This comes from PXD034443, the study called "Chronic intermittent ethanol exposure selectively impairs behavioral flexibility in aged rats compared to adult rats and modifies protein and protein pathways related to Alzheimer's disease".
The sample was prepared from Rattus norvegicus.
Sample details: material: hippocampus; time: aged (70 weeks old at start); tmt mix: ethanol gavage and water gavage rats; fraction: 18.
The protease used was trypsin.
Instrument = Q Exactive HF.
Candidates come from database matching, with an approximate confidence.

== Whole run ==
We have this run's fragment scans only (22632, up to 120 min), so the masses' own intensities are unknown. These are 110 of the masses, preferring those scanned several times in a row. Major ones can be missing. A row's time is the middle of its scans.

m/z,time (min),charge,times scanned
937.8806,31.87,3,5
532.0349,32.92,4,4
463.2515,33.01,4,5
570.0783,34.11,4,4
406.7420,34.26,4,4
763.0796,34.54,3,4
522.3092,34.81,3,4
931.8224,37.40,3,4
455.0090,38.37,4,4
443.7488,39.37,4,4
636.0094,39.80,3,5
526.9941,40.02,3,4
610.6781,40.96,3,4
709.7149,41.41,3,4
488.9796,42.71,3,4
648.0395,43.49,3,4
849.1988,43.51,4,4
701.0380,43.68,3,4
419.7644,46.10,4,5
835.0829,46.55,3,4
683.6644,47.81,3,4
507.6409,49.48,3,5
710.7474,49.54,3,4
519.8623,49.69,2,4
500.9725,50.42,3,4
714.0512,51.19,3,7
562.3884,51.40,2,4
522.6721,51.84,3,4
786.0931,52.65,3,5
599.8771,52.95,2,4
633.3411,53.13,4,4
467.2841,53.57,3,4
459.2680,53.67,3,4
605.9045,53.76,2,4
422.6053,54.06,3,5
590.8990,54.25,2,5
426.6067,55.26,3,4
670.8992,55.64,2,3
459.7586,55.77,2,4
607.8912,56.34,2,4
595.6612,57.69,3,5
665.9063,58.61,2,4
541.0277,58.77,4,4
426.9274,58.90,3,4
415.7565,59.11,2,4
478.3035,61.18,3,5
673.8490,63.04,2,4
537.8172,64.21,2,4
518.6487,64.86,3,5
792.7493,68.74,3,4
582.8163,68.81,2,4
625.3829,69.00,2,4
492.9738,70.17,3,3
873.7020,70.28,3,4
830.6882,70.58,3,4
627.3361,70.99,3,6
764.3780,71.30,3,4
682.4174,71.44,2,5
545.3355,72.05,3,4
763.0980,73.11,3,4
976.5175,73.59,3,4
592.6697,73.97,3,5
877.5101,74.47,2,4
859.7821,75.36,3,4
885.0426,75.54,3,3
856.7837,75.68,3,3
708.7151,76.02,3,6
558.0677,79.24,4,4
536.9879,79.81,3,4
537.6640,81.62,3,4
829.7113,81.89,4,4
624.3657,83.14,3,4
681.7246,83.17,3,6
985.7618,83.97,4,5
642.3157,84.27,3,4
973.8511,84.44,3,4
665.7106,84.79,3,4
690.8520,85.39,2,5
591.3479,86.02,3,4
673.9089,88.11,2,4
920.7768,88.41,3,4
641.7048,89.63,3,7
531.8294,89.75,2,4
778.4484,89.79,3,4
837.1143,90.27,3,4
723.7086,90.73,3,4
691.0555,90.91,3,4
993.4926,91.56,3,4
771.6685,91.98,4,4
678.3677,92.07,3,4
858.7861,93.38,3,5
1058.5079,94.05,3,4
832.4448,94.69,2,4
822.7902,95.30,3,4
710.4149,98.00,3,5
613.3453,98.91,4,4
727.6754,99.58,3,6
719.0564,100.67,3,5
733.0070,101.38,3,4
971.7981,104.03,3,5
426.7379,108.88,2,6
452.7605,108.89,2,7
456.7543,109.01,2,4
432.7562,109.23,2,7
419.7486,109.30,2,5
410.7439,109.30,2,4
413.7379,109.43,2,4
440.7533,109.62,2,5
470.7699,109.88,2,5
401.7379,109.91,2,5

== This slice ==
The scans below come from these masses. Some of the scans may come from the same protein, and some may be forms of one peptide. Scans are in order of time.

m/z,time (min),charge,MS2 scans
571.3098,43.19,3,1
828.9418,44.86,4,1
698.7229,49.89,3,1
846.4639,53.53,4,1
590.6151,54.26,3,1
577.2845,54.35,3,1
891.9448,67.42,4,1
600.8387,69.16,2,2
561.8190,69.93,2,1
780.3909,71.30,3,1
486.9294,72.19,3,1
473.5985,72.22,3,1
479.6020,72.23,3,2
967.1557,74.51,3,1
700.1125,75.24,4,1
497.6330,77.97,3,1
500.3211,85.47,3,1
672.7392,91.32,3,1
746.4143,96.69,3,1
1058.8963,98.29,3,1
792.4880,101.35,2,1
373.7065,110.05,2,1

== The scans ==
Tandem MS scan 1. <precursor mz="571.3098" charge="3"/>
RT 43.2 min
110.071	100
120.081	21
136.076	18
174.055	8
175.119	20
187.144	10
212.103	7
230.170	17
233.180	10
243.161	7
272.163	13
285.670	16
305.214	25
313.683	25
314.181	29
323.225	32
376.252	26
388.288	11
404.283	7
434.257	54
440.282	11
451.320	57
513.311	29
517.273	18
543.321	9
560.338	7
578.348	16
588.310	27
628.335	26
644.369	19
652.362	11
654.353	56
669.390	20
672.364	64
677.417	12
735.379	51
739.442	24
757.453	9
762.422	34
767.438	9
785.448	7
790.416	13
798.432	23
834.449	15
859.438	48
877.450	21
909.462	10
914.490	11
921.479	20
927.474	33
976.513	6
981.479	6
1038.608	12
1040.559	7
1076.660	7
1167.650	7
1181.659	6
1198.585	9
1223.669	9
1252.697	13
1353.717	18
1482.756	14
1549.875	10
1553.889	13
Sequences that fit:
1. [TMTpro]-EHTIEEW[Dioxidation]K[TMTpro], 0.90
Source protein: Mitogen-activated protein kinase 10 (Mapk10, P49187) (or a close relative)
Annotated peaks: {"imm H": 110.071, "cleaved tag": 305.214, "b1": 434.257, "y1": 451.320, "a2": 543.321, "a3": 644.369, "y2-17": 652.362, "b3-18": 654.353, "y2": 669.390, "b3": 672.364, "a4": 757.453, "b4-18": 767.438, "b4": 785.448, "y3": 798.432, "y4-18": 909.462, "b5": 914.490, "y4": 927.474, "y5": 1040.559}

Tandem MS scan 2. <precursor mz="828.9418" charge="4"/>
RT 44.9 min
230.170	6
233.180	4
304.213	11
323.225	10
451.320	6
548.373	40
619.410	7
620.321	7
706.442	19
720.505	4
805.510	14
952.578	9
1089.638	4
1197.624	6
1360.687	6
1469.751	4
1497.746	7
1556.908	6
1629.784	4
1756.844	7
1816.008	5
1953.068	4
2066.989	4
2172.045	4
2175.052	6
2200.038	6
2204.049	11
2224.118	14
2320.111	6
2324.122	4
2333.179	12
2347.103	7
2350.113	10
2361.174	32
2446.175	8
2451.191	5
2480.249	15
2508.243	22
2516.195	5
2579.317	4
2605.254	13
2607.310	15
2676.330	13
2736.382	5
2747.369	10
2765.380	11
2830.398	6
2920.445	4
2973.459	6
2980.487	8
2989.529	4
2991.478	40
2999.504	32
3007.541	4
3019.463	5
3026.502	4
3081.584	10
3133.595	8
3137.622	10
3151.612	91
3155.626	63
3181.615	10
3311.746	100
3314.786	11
Sequences that fit:
1. INK[TMTpro]PRAEDSGEYHC[Carbamidomethyl]VYHFVSAPK[TMTpro], 0.90
Source protein: Neuroplastin (Nptn, P97546)
Annotated peaks: {"y1": 451.320, "y2": 548.373, "y3": 619.410, "y4": 706.442, "y5": 805.510, "y6": 952.578, "y7": 1089.638, "y16": 2200.038, "y22-18": 3181.615}

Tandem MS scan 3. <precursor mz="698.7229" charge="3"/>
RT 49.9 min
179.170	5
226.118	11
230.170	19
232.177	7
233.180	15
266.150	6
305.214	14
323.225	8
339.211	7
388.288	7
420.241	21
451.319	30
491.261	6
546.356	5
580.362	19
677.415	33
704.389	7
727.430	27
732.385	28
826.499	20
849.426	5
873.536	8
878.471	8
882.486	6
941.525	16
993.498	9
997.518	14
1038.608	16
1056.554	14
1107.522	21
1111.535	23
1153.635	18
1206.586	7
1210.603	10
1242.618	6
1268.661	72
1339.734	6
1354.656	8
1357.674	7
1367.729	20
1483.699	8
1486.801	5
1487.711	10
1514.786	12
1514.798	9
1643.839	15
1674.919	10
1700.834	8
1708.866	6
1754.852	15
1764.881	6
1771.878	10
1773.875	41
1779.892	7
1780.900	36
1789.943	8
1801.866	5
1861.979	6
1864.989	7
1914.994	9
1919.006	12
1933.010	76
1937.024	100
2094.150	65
Sequences that fit:
1. [TMTpro]-DK[TMTpro]ADDDVFEK[TMTpro], 0.99
Source protein: Eukaryotic translation initiation factor 4 gamma, 3 (Eif4g3, A0A8I6A378)
Annotated peaks: {"cleaved tag": 305.214, "b1": 420.241, "y1": 451.319, "y2": 580.362, "y3": 727.430, "y4": 826.499, "y5": 941.525, "b4": 1038.608, "y6": 1056.554, "b5": 1153.635, "y8": 1242.618, "b6": 1268.661, "a7": 1339.734, "b7": 1367.729, "a8": 1486.801, "b8": 1514.798, "b9": 1643.839, "y9": 1674.919, "precursor": 2094.150}

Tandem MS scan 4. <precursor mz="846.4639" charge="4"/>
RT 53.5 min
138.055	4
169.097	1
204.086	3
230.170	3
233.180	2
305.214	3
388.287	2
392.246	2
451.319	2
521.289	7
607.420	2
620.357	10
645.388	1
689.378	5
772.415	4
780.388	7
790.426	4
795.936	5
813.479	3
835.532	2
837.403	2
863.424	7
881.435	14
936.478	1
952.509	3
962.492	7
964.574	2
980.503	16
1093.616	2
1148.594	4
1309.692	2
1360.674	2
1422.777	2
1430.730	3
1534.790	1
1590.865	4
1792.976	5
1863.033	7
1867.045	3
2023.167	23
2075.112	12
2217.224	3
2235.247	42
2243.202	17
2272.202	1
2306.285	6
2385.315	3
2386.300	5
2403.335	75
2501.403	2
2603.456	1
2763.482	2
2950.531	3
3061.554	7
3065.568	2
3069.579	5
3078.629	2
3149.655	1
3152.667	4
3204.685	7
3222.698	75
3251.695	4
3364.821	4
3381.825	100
Sequences that fit:
1. [TMTpro]-SEVC[Carbamidomethyl]TVPAPDK[TMTpro]PALSEEEVERK[TMTpro], 0.99
Source protein: Eukaryotic translation initiation factor 4 gamma, 3 (Eif4g3, A0A8I6A378)
Annotated peaks: {"int. PA": 169.097, "cleaved tag": 305.214, "b1": 392.246, "y1": 451.319, "b2": 521.289, "y2": 607.420, "b3": 620.357, "int. PDK[TMTpro]": 645.388, "b4": 780.388, "y11^2": 795.936, "int. PAPDK[TMTpro]": 813.479, "y4": 835.532, "b5-18": 863.424, "b5": 881.435, "a6": 952.509, "b6-18": 962.492, "y5": 964.574, "b6": 980.503, "y6": 1093.616, "b8": 1148.594, "y8": 1309.692, "b10": 1360.674, "y9": 1422.777, "y11": 1590.865, "b11": 1792.976, "y12": 2023.167, "y14-18": 2217.224, "y14": 2235.247, "b16-18": 2272.202, "y15": 2306.285, "y16-18": 2385.315, "y16-17": 2386.300, "y16": 2403.335, "y18": 2603.456, "y19": 2763.482}

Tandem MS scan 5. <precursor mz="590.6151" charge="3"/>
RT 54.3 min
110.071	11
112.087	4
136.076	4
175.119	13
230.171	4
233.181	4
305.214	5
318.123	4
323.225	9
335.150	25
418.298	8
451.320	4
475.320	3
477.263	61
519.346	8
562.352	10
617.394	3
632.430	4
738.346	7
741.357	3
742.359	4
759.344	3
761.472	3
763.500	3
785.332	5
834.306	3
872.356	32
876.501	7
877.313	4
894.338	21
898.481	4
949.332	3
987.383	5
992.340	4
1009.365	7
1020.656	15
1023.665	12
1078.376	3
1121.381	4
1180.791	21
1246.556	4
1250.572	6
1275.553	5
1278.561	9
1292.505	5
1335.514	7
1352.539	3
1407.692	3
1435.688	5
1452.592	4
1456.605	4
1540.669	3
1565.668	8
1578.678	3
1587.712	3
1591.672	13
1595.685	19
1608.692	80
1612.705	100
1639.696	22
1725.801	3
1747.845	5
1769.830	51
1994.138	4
Sequences that fit:
1. [TMTpro]-LTLEDSGTYEC[Carbamidomethyl]R plus a sodium ion in place of a proton (+21.982 Da), site not determined, 0.90
Source protein: Neuroplastin (Nptn, P97546)
Annotated peaks: {"imm R-17": 112.087, "imm Y": 136.076, "y1": 175.119, "cleaved tag": 305.214, "y2-17": 318.123, "y2": 335.150, "b1": 418.298, "b2": 519.346, "b3": 632.430, "b4": 761.472, "y6": 785.332, "y7": 872.356, "b5": 898.481, "y8-17": 992.340, "y8": 1009.365, "y9-17": 1121.381, "y11-17": 1335.514, "y11": 1352.539, "a10": 1407.692, "b10": 1435.688, "precursor": 1769.830}

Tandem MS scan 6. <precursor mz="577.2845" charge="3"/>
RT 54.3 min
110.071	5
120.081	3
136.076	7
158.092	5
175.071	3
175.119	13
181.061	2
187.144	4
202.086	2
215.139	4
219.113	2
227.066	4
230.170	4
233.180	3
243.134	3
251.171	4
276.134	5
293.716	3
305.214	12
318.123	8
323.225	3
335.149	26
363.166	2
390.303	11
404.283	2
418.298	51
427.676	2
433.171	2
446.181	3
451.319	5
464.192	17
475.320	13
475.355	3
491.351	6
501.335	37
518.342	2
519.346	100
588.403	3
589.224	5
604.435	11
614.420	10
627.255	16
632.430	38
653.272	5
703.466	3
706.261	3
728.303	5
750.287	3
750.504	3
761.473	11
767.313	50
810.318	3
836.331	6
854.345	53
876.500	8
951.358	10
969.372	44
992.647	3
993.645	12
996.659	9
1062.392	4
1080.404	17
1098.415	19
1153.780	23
Compared with scan 5, this peptide measures about 39.99 Da lighter. Shared peaks include that scan's b1, b2, b3, b4, y1 and y2. Shifted by that mass: that scan's y8 to 969.372.
Sequences that fit:
1. [TMTpro]-LTLEDSGT[Dehydrated]YEC[Carbamidomethyl]R, 0.55
Source protein: Neuroplastin (Nptn, P97546), if the peptide is right
Annotated peaks: {"imm Y": 136.076, "y1-17": 158.092, "y1": 175.119, "int. TL-28": 187.144, "int. TL": 215.139, "int. LE": 243.134, "cleaved tag": 305.214, "y2-17": 318.123, "y2": 335.149, "a1": 390.303, "b1": 418.298, "y7^2": 427.676, "int. GT[Dehydrated]YE": 433.171, "y3-18": 446.181, "y3": 464.192, "a2": 491.351, "b2-18": 501.335, "b2": 519.346, "a3": 604.435, "b3-18": 614.420, "y4": 627.255, "b3": 632.430, "y6-17": 750.287, "b4": 761.473, "y6": 767.313, "y7-18": 836.331, "y7": 854.345, "b5": 876.500, "y8-18": 951.358, "y8": 969.372, "y9-18": 1080.404, "y9": 1098.415}

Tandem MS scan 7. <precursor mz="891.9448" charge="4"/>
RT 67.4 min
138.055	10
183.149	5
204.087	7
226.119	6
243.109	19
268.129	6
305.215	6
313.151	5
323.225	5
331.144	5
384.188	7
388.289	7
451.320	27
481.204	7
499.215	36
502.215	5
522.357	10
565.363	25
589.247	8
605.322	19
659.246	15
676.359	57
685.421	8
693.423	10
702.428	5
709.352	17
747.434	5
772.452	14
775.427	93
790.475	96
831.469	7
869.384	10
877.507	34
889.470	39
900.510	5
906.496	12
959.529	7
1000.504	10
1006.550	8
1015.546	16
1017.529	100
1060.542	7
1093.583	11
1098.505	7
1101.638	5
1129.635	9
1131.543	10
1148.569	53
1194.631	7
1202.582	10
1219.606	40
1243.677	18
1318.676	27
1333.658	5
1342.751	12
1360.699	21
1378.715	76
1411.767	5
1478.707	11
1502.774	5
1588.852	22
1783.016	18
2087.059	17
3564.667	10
Sequences that fit:
1. [TMTpro]-NADAVNQMAVC[Carbamidomethyl]PGSAADPLPSTSESPQNK[TMTpro], 0.99
Source protein: Multiple PDZ domain protein (Mpdz, O55164)
Annotated peaks: {"int. PQ": 226.119, "int. NQ": 243.109, "cleaved tag": 305.215, "int. SPQ": 313.151, "int. QMA": 331.144, "int. PGSAA": 384.188, "y1": 451.320, "int. PGSAAD": 499.215, "int. PSTSE": 502.215, "y2": 565.363, "int. PSTSES": 589.247, "b3": 605.322, "b4": 676.359, "y3": 693.423, "a5": 747.434, "b5": 775.427, "y4": 790.475, "y5": 877.507, "b6": 889.470, "b7-17": 1000.504, "y6": 1006.550, "b7": 1017.529, "y7": 1093.583, "b8-17": 1131.543, "b8": 1148.569, "y8": 1194.631, "b9-17": 1202.582, "b9": 1219.606, "b10": 1318.676, "y10-18": 1360.699, "y10": 1378.715, "b11": 1478.707, "y12": 1588.852, "y18": 2087.059}

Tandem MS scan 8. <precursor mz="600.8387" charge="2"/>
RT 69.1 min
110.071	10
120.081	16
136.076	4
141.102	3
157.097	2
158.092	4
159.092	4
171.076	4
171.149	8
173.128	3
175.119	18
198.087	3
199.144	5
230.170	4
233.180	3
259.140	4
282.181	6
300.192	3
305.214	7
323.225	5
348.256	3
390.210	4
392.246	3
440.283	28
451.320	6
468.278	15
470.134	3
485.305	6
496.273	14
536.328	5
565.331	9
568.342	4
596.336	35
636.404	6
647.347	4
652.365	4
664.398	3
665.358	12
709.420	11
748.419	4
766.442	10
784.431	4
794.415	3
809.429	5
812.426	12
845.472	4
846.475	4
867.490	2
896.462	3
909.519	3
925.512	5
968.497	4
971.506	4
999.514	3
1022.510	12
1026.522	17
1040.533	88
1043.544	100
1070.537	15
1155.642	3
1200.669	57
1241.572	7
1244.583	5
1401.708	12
Sequences that fit:
1. [TMTpro]-SWSFLTR, 0.90
Source protein: Gap junction gamma-1 protein (Gjc1, A4GG66) (or a close relative)
Annotated peaks: {"imm F": 120.081, "y1-17": 158.092, "imm W": 159.092, "y1": 175.119, "y2-17": 259.140, "cleaved tag": 305.214, "b1": 392.246, "b3-18": 647.347, "b3": 665.358, "a4": 784.431, "b4-18": 794.415, "y6": 809.429, "b4": 812.426, "b5": 925.512, "precursor": 1200.669}

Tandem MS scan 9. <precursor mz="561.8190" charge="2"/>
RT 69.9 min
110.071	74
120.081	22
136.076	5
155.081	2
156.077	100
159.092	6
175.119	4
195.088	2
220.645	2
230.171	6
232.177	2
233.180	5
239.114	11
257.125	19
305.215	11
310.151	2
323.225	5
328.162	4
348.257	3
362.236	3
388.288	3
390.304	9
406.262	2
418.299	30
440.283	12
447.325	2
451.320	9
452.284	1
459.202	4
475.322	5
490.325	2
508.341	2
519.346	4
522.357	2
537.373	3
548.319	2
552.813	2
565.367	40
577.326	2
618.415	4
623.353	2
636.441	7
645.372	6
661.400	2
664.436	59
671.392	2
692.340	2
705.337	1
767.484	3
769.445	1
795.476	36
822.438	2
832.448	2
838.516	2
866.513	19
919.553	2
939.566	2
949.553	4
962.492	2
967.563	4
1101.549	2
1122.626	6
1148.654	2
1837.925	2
Sequences that fit:
1. [TMTpro]-IFVMATH, 0.99
Source protein: Phosphoribosyl pyrophosphate synthase-associated protein 2 (Prpsap2, O08618)
Annotated peaks: {"imm H": 110.071, "imm F": 120.081, "y1": 156.077, "y2-18": 239.114, "y2": 257.125, "cleaved tag": 305.215, "y3-18": 310.151, "y3": 328.162, "a1": 390.304, "b1": 418.299, "y4": 459.202, "a2": 537.373, "precursor-18^2": 552.813, "b2": 565.367, "a3": 636.441, "b3": 664.436, "y6": 705.337, "a4": 767.484, "b4": 795.476, "a5": 838.516, "b5": 866.513, "a6": 939.566, "b6-18": 949.553, "b6": 967.563, "precursor": 1122.626}

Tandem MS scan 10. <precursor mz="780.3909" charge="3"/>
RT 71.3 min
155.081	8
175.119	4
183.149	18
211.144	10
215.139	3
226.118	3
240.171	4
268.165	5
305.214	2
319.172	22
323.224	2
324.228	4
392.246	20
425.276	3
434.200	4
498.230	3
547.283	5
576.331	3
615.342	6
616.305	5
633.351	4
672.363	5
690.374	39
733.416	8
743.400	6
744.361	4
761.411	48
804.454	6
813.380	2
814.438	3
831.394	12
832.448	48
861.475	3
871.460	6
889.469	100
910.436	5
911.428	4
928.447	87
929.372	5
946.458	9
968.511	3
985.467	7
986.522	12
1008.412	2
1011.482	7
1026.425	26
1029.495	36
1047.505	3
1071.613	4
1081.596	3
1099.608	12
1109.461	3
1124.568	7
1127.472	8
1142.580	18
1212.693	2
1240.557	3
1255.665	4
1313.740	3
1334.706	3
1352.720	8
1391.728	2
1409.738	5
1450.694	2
Sequences that fit:
1. [TMTpro]-SPSGGAAGPLLTPSQS[Phospho]LDGSR, 0.98
Source protein: Potassium channel tetramerization domain containing 12 (Kctd12, A0A8I5Y7I2)
Annotated peaks: {"int. GP": 155.081, "y1": 175.119, "int. PL-28": 183.149, "int. PL": 211.144, "int. LT": 215.139, "int. AGP": 226.118, "int. GPL": 268.165, "cleaved tag": 305.214, "y3": 319.172, "int. PLL": 324.228, "b1": 392.246, "int. PLLT": 425.276, "y4": 434.200, "y5": 547.283, "b3": 576.331, "b4-18": 615.342, "y6-98": 616.305, "b4": 633.351, "b5-18": 672.363, "b5": 690.374, "a6": 733.416, "b6-18": 743.400, "y7-98": 744.361, "b6": 761.411, "a7": 804.454, "b7-18": 814.438, "y8-98": 831.394, "b7": 832.448, "a8": 861.475, "b8-18": 871.460, "b8": 889.469, "y9-98": 928.447, "y8": 929.372, "b9-18": 968.511, "b9": 986.522, "y9-18": 1008.412, "y9": 1026.425, "y10-98": 1029.495, "a10": 1071.613, "b10-18": 1081.596, "b10": 1099.608, "y10-18": 1109.461, "y10": 1127.472, "y11-98": 1142.580, "b11": 1212.693, "y11": 1240.557, "y12-98": 1255.665, "b12": 1313.740, "y13-98": 1352.720, "y14-98": 1409.738, "y13": 1450.694}

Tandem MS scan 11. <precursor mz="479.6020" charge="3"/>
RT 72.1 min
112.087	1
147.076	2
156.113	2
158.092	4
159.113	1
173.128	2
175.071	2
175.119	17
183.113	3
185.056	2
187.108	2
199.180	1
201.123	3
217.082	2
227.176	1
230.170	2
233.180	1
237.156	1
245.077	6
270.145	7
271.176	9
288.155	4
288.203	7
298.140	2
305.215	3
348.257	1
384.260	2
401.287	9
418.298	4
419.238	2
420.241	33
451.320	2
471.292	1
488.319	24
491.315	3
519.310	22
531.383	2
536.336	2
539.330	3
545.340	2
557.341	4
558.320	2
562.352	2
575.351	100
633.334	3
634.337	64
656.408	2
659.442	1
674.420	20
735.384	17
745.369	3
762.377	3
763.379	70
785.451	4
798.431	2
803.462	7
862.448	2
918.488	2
Sequences that fit:
1. [TMTpro]-DVDEVSSLLR, 0.99
Source protein: T-complex protein 1 subunit theta (Cct8, D4ACB8)
Annotated peaks: {"imm R-17": 112.087, "int. SS-28": 147.076, "y1-17": 158.092, "int. VS-28": 159.113, "int. SL-28": 173.128, "int. SS": 175.071, "y1": 175.119, "int. SL-18": 183.113, "int. VS": 187.108, "int. LL-28": 199.180, "int. SL": 201.123, "int. DE-28": 217.082, "int. LL": 227.176, "int. DE": 245.077, "int. SSL-18": 270.145, "y2-17": 271.176, "int. SSL": 288.155, "y2": 288.203, "cleaved tag": 305.215, "y3-17": 384.260, "y3": 401.287, "b1": 420.241, "y4-17": 471.292, "y4": 488.319, "a2": 491.315, "b2": 519.310, "y5-18": 557.341, "y5-17": 558.320, "y5": 575.351, "b3": 634.337, "y6-18": 656.408, "y6": 674.420, "a4": 735.384, "b4-18": 745.369, "b4": 763.379, "y7-18": 785.451, "y7": 803.462, "b5": 862.448, "y8": 918.488}

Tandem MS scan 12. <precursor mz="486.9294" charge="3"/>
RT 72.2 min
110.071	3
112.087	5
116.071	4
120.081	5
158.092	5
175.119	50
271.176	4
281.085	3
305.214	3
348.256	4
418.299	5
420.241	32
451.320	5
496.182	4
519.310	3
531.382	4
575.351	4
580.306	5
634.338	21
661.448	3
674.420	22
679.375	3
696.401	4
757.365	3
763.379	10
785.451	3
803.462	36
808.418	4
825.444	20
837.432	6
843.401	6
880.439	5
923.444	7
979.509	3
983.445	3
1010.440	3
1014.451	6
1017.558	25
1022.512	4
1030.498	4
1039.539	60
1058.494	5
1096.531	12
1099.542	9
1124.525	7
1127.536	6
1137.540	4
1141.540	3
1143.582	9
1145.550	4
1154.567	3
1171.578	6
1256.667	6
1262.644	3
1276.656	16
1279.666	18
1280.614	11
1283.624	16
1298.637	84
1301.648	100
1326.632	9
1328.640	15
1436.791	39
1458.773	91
Against scan 11, this peptide measures about 21.98 Da heavier. Shared peaks include that scan's b1, b2, b3, y1, y5 and y6. Moved by the same mass: that scan's y7 to 825.444.
Sequences that fit:
1. [TMTpro]-DVDEVSSLLR plus a sodium ion in place of a proton (+21.982 Da), site not determined, 0.90
Source protein: T-complex protein 1 subunit theta (Cct8, D4ACB8)
Annotated peaks: {"imm R-17": 112.087, "y1-17": 158.092, "y1": 175.119, "y2-17": 271.176, "cleaved tag": 305.214, "b1": 420.241, "b2": 519.310, "y5": 575.351, "b3": 634.338, "y6": 674.420, "y7-17": 808.418, "y7": 825.444, "y8-17": 923.444, "y9-17": 1022.512, "a7": 1030.498, "y9": 1039.539, "b7": 1058.494, "a8": 1143.582, "b8": 1171.578, "precursor": 1458.773}

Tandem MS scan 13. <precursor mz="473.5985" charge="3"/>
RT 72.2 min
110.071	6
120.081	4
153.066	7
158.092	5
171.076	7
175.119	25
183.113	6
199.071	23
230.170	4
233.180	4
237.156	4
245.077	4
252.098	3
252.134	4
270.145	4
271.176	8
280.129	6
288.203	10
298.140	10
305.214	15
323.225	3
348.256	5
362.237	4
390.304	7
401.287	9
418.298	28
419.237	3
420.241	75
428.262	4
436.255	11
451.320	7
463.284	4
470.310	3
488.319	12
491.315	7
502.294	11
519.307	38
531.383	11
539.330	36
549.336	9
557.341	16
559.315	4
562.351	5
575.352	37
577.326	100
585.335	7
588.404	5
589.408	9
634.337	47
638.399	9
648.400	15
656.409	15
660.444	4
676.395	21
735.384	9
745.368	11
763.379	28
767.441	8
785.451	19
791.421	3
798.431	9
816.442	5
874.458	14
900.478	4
Relative to scan 11, this peptide measures about 18.01 Da lighter. The peaks in common include that scan's b1, b2, b3, b4, y1, y2, y3 and y4. Moved by the same mass: scan 11's y5 to 557.341, y6 to 656.409, y7 to 785.451, y8 to 900.478.
Sequences that fit:
1. [TMTpro]-DVDEVS[Dehydrated]SLLR, 0.65
2. [TMTpro]-DVDEVSS[Dehydrated]LLR, 0.05
Source protein: T-complex protein 1 subunit theta (Cct8, D4ACB8), if the peptide is right
Annotated peaks for the leading candidate: {"y1-17": 158.092, "y1": 175.119, "int. DE": 245.077, "int. S[Dehydrated]SL-18": 252.134, "int. S[Dehydrated]SL": 270.145, "y2-17": 271.176, "int. EVS[Dehydrated]-18": 280.129, "y2": 288.203, "int. EVS[Dehydrated]": 298.140, "cleaved tag": 305.214, "y3": 401.287, "b1": 420.241, "y4-18": 470.310, "y4": 488.319, "a2": 491.315, "b2": 519.307, "y5-18": 539.330, "y5": 557.341, "b3": 634.337, "y6-18": 638.399, "y6": 656.409, "a4": 735.384, "b4-18": 745.368, "b4": 763.379, "y7-18": 767.441, "y7": 785.451, "y8": 900.478}

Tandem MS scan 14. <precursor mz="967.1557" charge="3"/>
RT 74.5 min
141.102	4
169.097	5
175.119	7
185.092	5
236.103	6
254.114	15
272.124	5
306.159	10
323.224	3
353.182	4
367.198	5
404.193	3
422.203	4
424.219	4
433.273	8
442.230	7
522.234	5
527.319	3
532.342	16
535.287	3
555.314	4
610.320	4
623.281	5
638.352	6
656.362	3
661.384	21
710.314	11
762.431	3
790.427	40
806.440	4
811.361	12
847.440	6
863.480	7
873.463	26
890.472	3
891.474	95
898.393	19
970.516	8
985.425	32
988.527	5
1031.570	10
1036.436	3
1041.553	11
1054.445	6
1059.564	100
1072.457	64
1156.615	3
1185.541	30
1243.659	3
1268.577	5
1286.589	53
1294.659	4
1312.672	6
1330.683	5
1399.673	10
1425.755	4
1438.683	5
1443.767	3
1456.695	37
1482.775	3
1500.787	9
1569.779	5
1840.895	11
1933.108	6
Sequences that fit:
1. [TMTpro]-GAVEETPAPSSLGITLSSSTSTSEMR, 0.99
Source protein: Multiple PDZ domain protein (Mpdz, O55164)
Annotated peaks: {"int. PA-28": 141.102, "int. PA": 169.097, "y1": 175.119, "int. PS": 185.092, "int. PSS-18": 254.114, "int. PSS": 272.124, "y2": 306.159, "int. PAPS": 353.182, "int. TPAP": 367.198, "b2": 433.273, "int. PSSLG": 442.230, "y4": 522.234, "b3": 532.342, "int. PSSLGI": 555.314, "y5": 623.281, "b4": 661.384, "y6": 710.314, "a5": 762.431, "b5": 790.427, "y7": 811.361, "a6": 863.480, "b6-18": 873.463, "b6": 891.474, "y8": 898.393, "b7-18": 970.516, "y9": 985.425, "b7": 988.527, "a8": 1031.570, "b8-18": 1041.553, "y10-18": 1054.445, "b8": 1059.564, "y10": 1072.457, "b9": 1156.615, "y11": 1185.541, "b10": 1243.659, "y12-18": 1268.577, "y12": 1286.589, "b11-18": 1312.672, "b11": 1330.683, "y13": 1399.673, "b12-18": 1425.755, "y14-18": 1438.683, "b12": 1443.767, "y14": 1456.695, "b13-18": 1482.775, "b13": 1500.787, "y15": 1569.779, "y18": 1840.895}

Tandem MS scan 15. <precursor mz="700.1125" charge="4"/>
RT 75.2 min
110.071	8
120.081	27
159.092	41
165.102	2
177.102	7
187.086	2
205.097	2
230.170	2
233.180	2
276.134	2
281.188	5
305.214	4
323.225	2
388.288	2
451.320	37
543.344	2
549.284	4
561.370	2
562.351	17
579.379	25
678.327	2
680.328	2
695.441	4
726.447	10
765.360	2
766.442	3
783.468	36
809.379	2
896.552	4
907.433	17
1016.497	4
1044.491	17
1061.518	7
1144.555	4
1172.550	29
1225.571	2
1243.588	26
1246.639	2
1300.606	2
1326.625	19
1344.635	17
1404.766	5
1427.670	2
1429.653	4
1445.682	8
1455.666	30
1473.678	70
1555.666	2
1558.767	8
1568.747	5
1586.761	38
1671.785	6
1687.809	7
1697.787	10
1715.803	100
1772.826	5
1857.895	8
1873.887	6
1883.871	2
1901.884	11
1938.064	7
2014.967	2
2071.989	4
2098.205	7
Sequences that fit:
1. [TMTpro]-EDESAAHQATEIEWLGFQK[TMTpro], 0.99
Source protein: Ermin (Ermn, Q5RJL0)
Annotated peaks: {"imm H": 110.071, "imm F": 120.081, "imm W": 159.092, "int. GF-28": 177.102, "int. GF": 205.097, "int. FQ": 276.134, "cleaved tag": 305.214, "y1": 451.320, "b2": 549.284, "y2-18": 561.370, "y2-17": 562.351, "y2": 579.379, "b3": 678.327, "y3": 726.447, "b4": 765.360, "y4-17": 766.442, "y4": 783.468, "y5": 896.552, "b6": 907.433, "a7": 1016.497, "b7": 1044.491, "a8": 1144.555, "b8": 1172.550, "b9-18": 1225.571, "b9": 1243.588, "b10-18": 1326.625, "b10": 1344.635, "a11": 1445.682, "b11-18": 1455.666, "b11": 1473.678, "a12": 1558.767, "b12-18": 1568.747, "b12": 1586.761, "a13": 1687.809, "b13-18": 1697.787, "b13": 1715.803, "a14": 1873.887, "b14-18": 1883.871, "b14": 1901.884, "b15": 2014.967, "b16": 2071.989}

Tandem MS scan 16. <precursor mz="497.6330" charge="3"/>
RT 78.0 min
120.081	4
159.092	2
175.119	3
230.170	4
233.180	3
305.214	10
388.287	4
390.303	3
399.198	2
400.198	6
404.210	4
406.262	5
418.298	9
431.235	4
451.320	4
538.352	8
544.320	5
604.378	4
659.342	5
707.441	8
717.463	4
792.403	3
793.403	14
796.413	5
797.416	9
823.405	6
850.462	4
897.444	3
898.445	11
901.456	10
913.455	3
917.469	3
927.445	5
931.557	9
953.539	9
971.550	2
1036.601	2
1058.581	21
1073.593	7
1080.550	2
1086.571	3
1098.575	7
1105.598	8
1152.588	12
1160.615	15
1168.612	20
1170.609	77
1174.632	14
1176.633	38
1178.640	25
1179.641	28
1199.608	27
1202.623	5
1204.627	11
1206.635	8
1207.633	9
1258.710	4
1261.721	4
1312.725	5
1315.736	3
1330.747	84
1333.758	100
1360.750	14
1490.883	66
Sequences that fit:
1. [TMTpro]-IWLVDSK[TMTpro], carrying a sodium ion in place of a proton (+21.982 Da) at an undetermined site, 0.40
Source protein: NADP-dependent malic enzyme (Me1, P13697), if the peptide is right
Annotated peaks: {"imm W": 159.092, "cleaved tag": 305.214, "a1": 390.303, "b1": 418.298, "y1": 451.320, "y2": 538.352, "b2": 604.378, "b3": 717.463, "b5": 953.539, "y6": 1073.593, "precursor": 1490.883}

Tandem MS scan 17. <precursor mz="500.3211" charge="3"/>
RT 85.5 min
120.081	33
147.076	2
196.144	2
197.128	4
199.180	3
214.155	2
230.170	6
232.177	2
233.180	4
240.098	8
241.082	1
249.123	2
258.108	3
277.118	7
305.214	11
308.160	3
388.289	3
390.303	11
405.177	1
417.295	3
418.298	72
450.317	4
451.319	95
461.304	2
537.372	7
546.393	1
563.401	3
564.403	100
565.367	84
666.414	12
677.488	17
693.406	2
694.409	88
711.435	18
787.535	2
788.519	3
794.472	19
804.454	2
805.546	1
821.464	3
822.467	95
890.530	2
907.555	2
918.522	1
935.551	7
Sequences that fit:
1. [TMTpro]-LFEQILK[TMTpro], 0.99
Source protein: Calcium/calmodulin-dependent protein kinase type 1 (Camk1, Q63450)
Annotated peaks: {"imm F": 120.081, "int. EQ-18": 240.098, "int. FE-28": 249.123, "int. EQ": 258.108, "int. FE": 277.118, "cleaved tag": 305.214, "a1": 390.303, "int. FEQ": 405.177, "b1": 418.298, "y1": 451.319, "a2": 537.372, "y2-18": 546.393, "y2": 564.403, "b2": 565.367, "a3": 666.414, "y3": 677.488, "b3": 694.409, "y4-18": 787.535, "y4-17": 788.519, "a4": 794.472, "b4-18": 804.454, "y4": 805.546, "b4": 822.467, "a5": 907.555, "b5-17": 918.522, "b5": 935.551}

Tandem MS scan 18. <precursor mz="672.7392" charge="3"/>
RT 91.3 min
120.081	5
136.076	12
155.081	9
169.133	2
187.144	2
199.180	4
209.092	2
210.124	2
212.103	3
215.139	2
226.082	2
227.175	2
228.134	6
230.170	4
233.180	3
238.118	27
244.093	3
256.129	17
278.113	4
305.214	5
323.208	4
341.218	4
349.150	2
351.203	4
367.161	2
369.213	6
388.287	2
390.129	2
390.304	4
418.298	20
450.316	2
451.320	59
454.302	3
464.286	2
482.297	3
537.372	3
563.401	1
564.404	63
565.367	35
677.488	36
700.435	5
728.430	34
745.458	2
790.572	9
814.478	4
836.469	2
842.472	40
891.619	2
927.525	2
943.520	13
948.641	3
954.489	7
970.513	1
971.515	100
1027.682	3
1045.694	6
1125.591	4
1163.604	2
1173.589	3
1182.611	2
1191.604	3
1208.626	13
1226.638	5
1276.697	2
Sequences that fit:
1. [TMTpro]-LFYNEPGTLLIK[TMTpro], 0.99
Source protein: NADH-cytochrome b5 reductase 2 (Cyb5r2, Q6AY12)
Annotated peaks: {"imm F": 120.081, "imm Y": 136.076, "int. PG": 155.081, "int. TL-28": 187.144, "int. LL-28": 199.180, "int. TL": 215.139, "int. NE-18": 226.082, "int. LL": 227.175, "int. PGT-18": 238.118, "int. NE": 244.093, "int. PGT": 256.129, "int. YN": 278.113, "cleaved tag": 305.214, "int. PGTL": 369.213, "a1": 390.304, "b1": 418.298, "y1": 451.320, "int. PGTLL": 482.297, "a2": 537.372, "y2": 564.404, "b2": 565.367, "y3": 677.488, "a3": 700.435, "b3": 728.430, "y4": 790.572, "a4": 814.478, "b4": 842.472, "y5": 891.619, "a5": 943.520, "y6": 948.641, "b5-17": 954.489, "b5": 971.515, "y7-18": 1027.682, "y7": 1045.694, "b7": 1125.591, "b8-18": 1208.626, "b8": 1226.638}

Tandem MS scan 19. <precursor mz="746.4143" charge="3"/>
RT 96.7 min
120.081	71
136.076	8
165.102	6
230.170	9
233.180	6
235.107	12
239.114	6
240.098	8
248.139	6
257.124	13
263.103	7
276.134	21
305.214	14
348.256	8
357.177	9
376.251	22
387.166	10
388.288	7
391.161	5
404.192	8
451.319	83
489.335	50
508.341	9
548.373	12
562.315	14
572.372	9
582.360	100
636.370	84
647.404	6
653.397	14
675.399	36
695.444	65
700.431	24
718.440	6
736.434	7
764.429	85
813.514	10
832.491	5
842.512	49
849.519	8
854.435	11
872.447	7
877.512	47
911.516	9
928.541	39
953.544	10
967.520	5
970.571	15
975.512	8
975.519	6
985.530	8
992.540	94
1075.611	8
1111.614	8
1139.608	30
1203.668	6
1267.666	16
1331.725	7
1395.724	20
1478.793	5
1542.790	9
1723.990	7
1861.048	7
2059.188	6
Sequences that fit:
1. [TMTpro]-ALM[Oxidation]QLDFQQFLMK[TMTpro], 0.99
Source protein: Syndetin (Vps50, F1LSG8)
Annotated peaks: {"imm F": 120.081, "int. DF-28": 235.107, "int. FQ-28": 248.139, "int. QQ": 257.124, "int. DF": 263.103, "int. FQ": 276.134, "cleaved tag": 305.214, "a1": 348.256, "int. QLD": 357.177, "b1": 376.251, "int. DFQ": 391.161, "int. FQQ": 404.192, "y1": 451.319, "b2": 489.335, "b3-64": 572.372, "y2": 582.360, "b3": 636.370, "y3": 695.444, "b4-64": 700.431, "a4": 736.434, "b4": 764.429, "b5-64": 813.514, "y4": 842.512, "a5": 849.519, "b5": 877.512, "b6-64": 928.541, "y5-17": 953.544, "y5": 970.571, "b6-17": 975.512, "b6": 992.540, "b7-64": 1075.611, "a7": 1111.614, "b7": 1139.608, "b8-64": 1203.668, "b8": 1267.666, "b9-64": 1331.725, "b9": 1395.724, "b10-64": 1478.793, "b10": 1542.790}

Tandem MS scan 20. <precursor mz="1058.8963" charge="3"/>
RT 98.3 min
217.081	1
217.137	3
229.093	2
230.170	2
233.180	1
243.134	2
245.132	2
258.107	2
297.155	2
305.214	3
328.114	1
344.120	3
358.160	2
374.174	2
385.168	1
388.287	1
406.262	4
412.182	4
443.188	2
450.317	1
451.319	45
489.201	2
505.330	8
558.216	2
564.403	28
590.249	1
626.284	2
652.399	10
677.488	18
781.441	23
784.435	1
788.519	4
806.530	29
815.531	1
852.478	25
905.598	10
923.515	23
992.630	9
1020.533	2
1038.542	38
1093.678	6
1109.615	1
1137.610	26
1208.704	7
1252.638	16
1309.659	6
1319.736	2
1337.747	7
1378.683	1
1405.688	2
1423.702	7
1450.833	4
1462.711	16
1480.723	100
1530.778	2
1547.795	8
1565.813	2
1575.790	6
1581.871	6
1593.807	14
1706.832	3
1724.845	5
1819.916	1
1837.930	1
Sequences that fit:
1. [TMTpro]-TVFEAADVDGNGIMLEDTSVELIK[TMTpro], 0.99
Source protein: Inactive phospholipase C-like protein 1 (Plcl1, Q62688)
Annotated peaks: {"int. DT": 217.081, "int. IM-28": 217.137, "int. GNG": 229.093, "int. LE": 243.134, "int. IM": 245.132, "int. AAD": 258.107, "cleaved tag": 305.214, "int. DGNG": 344.120, "int. LED": 358.160, "int. MLE": 374.174, "b1": 406.262, "y1": 451.319, "int. MLED": 489.201, "b2": 505.330, "y2": 564.403, "b3": 652.399, "y3": 677.488, "b4": 781.441, "y4-18": 788.519, "y4": 806.530, "b5": 852.478, "y5": 905.598, "b6": 923.515, "y6": 992.630, "b7-18": 1020.533, "b7": 1038.542, "y7": 1093.678, "a8": 1109.615, "b8": 1137.610, "y8": 1208.704, "b9": 1252.638, "b10": 1309.659, "y9-18": 1319.736, "y9": 1337.747, "b11-18": 1405.688, "b11": 1423.702, "y10": 1450.833, "b12-18": 1462.711, "b12": 1480.723, "a13": 1565.813, "b13-18": 1575.790, "y11": 1581.871, "b13": 1593.807, "b14-18": 1706.832, "b14": 1724.845, "b15-18": 1819.916, "b15": 1837.930}

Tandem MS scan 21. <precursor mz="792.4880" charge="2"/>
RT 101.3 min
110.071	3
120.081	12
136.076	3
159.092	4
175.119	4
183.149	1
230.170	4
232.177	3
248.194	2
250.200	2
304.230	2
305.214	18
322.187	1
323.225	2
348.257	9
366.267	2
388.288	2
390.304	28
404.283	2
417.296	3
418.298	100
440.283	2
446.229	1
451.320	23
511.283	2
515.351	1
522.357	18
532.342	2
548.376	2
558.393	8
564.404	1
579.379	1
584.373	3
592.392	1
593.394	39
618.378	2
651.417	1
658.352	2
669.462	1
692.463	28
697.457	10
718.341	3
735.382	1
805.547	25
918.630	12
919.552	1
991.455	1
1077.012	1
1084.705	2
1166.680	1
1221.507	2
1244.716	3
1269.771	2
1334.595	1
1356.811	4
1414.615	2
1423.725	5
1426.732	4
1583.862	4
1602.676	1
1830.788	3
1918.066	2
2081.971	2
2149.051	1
Sequences that fit:
1. [TMTpro]-IPC[Trioxidation]LIVAAK[TMTpro], 0.90
Source protein: Mitochondrial Rho GTPase (Rhot1, A1L1L6)
Annotated peaks: {"cleaved tag": 305.214, "a1": 390.304, "b1": 418.298, "y1": 451.320, "b2": 515.351, "y2": 522.357, "y3": 593.394, "y4": 692.463, "y5": 805.547, "y6": 918.630, "y8": 1166.680}

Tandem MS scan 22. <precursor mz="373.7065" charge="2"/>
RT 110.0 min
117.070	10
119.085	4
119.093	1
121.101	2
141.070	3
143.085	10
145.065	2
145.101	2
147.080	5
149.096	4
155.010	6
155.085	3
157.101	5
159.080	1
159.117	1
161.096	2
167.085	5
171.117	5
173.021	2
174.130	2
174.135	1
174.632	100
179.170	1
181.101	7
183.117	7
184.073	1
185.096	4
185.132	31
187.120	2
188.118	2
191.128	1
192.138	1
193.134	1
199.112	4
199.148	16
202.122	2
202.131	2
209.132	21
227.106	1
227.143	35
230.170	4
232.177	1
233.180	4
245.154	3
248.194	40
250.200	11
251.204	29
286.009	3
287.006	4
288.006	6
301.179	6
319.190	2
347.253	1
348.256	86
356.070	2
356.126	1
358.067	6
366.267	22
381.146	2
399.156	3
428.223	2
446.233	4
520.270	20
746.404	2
Sequences that fit: unknown

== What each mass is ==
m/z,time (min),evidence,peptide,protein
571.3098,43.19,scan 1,[TMTpro]-EHTIEEW[Dioxidation]K[TMTpro],Mapk10 (or a close relative)
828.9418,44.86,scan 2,INK[TMTpro]PRAEDSGEYHC[Carbamidomethyl]VYHFVSAPK[TMTpro],Nptn
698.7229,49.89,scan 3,[TMTpro]-DK[TMTpro]ADDDVFEK[TMTpro],Eif4g3
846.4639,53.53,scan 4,[TMTpro]-SEVC[Carbamidomethyl]TVPAPDK[TMTpro]PALSEEEVERK[TMTpro],Eif4g3
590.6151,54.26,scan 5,[TMTpro]-LTLEDSGTYEC[Carbamidomethyl]R with a sodium ion in place of a proton (+21.982 Da) (unlocalised),Nptn
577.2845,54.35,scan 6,[TMTpro]-LTLEDSGT[Dehydrated]YEC[Carbamidomethyl]R (uncertain),"Nptn, if the peptide is right"
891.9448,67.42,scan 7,[TMTpro]-NADAVNQMAVC[Carbamidomethyl]PGSAADPLPSTSESPQNK[TMTpro],Mpdz
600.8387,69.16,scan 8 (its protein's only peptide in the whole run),[TMTpro]-SWSFLTR,Gjc1 (or a close relative) (rests on one peptide)
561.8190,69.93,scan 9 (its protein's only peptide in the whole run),[TMTpro]-IFVMATH,Prpsap2 (rests on one peptide)
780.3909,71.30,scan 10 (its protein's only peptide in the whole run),[TMTpro]-SPSGGAAGPLLTPSQS[Phospho]LDGSR,Kctd12 (rests on one peptide)
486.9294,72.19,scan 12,[TMTpro]-DVDEVSSLLR + a sodium ion in place of a proton (+21.982 Da) (site open),Cct8
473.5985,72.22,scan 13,[TMTpro]-DVDEVS[Dehydrated]SLLR (uncertain),"Cct8, if the peptide is right"
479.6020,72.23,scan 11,[TMTpro]-DVDEVSSLLR,Cct8
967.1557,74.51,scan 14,[TMTpro]-GAVEETPAPSSLGITLSSSTSTSEMR,Mpdz
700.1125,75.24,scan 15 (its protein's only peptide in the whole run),[TMTpro]-EDESAAHQATEIEWLGFQK[TMTpro],Ermn (rests on one peptide)
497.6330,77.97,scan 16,[TMTpro]-IWLVDSK[TMTpro] + a sodium ion in place of a proton (+21.982 Da) (site open) (only a guess),"Me1, if the peptide is right"
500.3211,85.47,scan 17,[TMTpro]-LFEQILK[TMTpro],Camk1
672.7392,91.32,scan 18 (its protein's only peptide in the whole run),[TMTpro]-LFYNEPGTLLIK[TMTpro],Cyb5r2 (rests on one peptide)
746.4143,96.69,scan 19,[TMTpro]-ALM[Oxidation]QLDFQQFLMK[TMTpro],Vps50
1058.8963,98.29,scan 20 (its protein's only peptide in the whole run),[TMTpro]-TVFEAADVDGNGIMLEDTSVELIK[TMTpro],Plcl1 (rests on one peptide)
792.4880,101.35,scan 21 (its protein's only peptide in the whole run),[TMTpro]-IPC[Trioxidation]LIVAAK[TMTpro],Rhot1 (rests on one peptide)
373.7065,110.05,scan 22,not assigned,-

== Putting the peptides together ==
- Scans 2 and 5: 2 peptides of Neuroplastin (Nptn, P97546). These scans cover residues 106-117 and 204-226 of its 393 residues. Scan 6 may belong here too.
- Scans 3 and 4: 2 peptides of Eukaryotic translation initiation factor 4 gamma, 3 (Eif4g3, A0A8I6A378). These scans cover residues 1033-1042 and 1388-1409 of its 1769 residues.
- Scans 7 and 14: 2 peptides of Multiple PDZ domain protein (Mpdz, O55164). These scans cover residues 337-362 and 1419-1447 of its 2054 residues.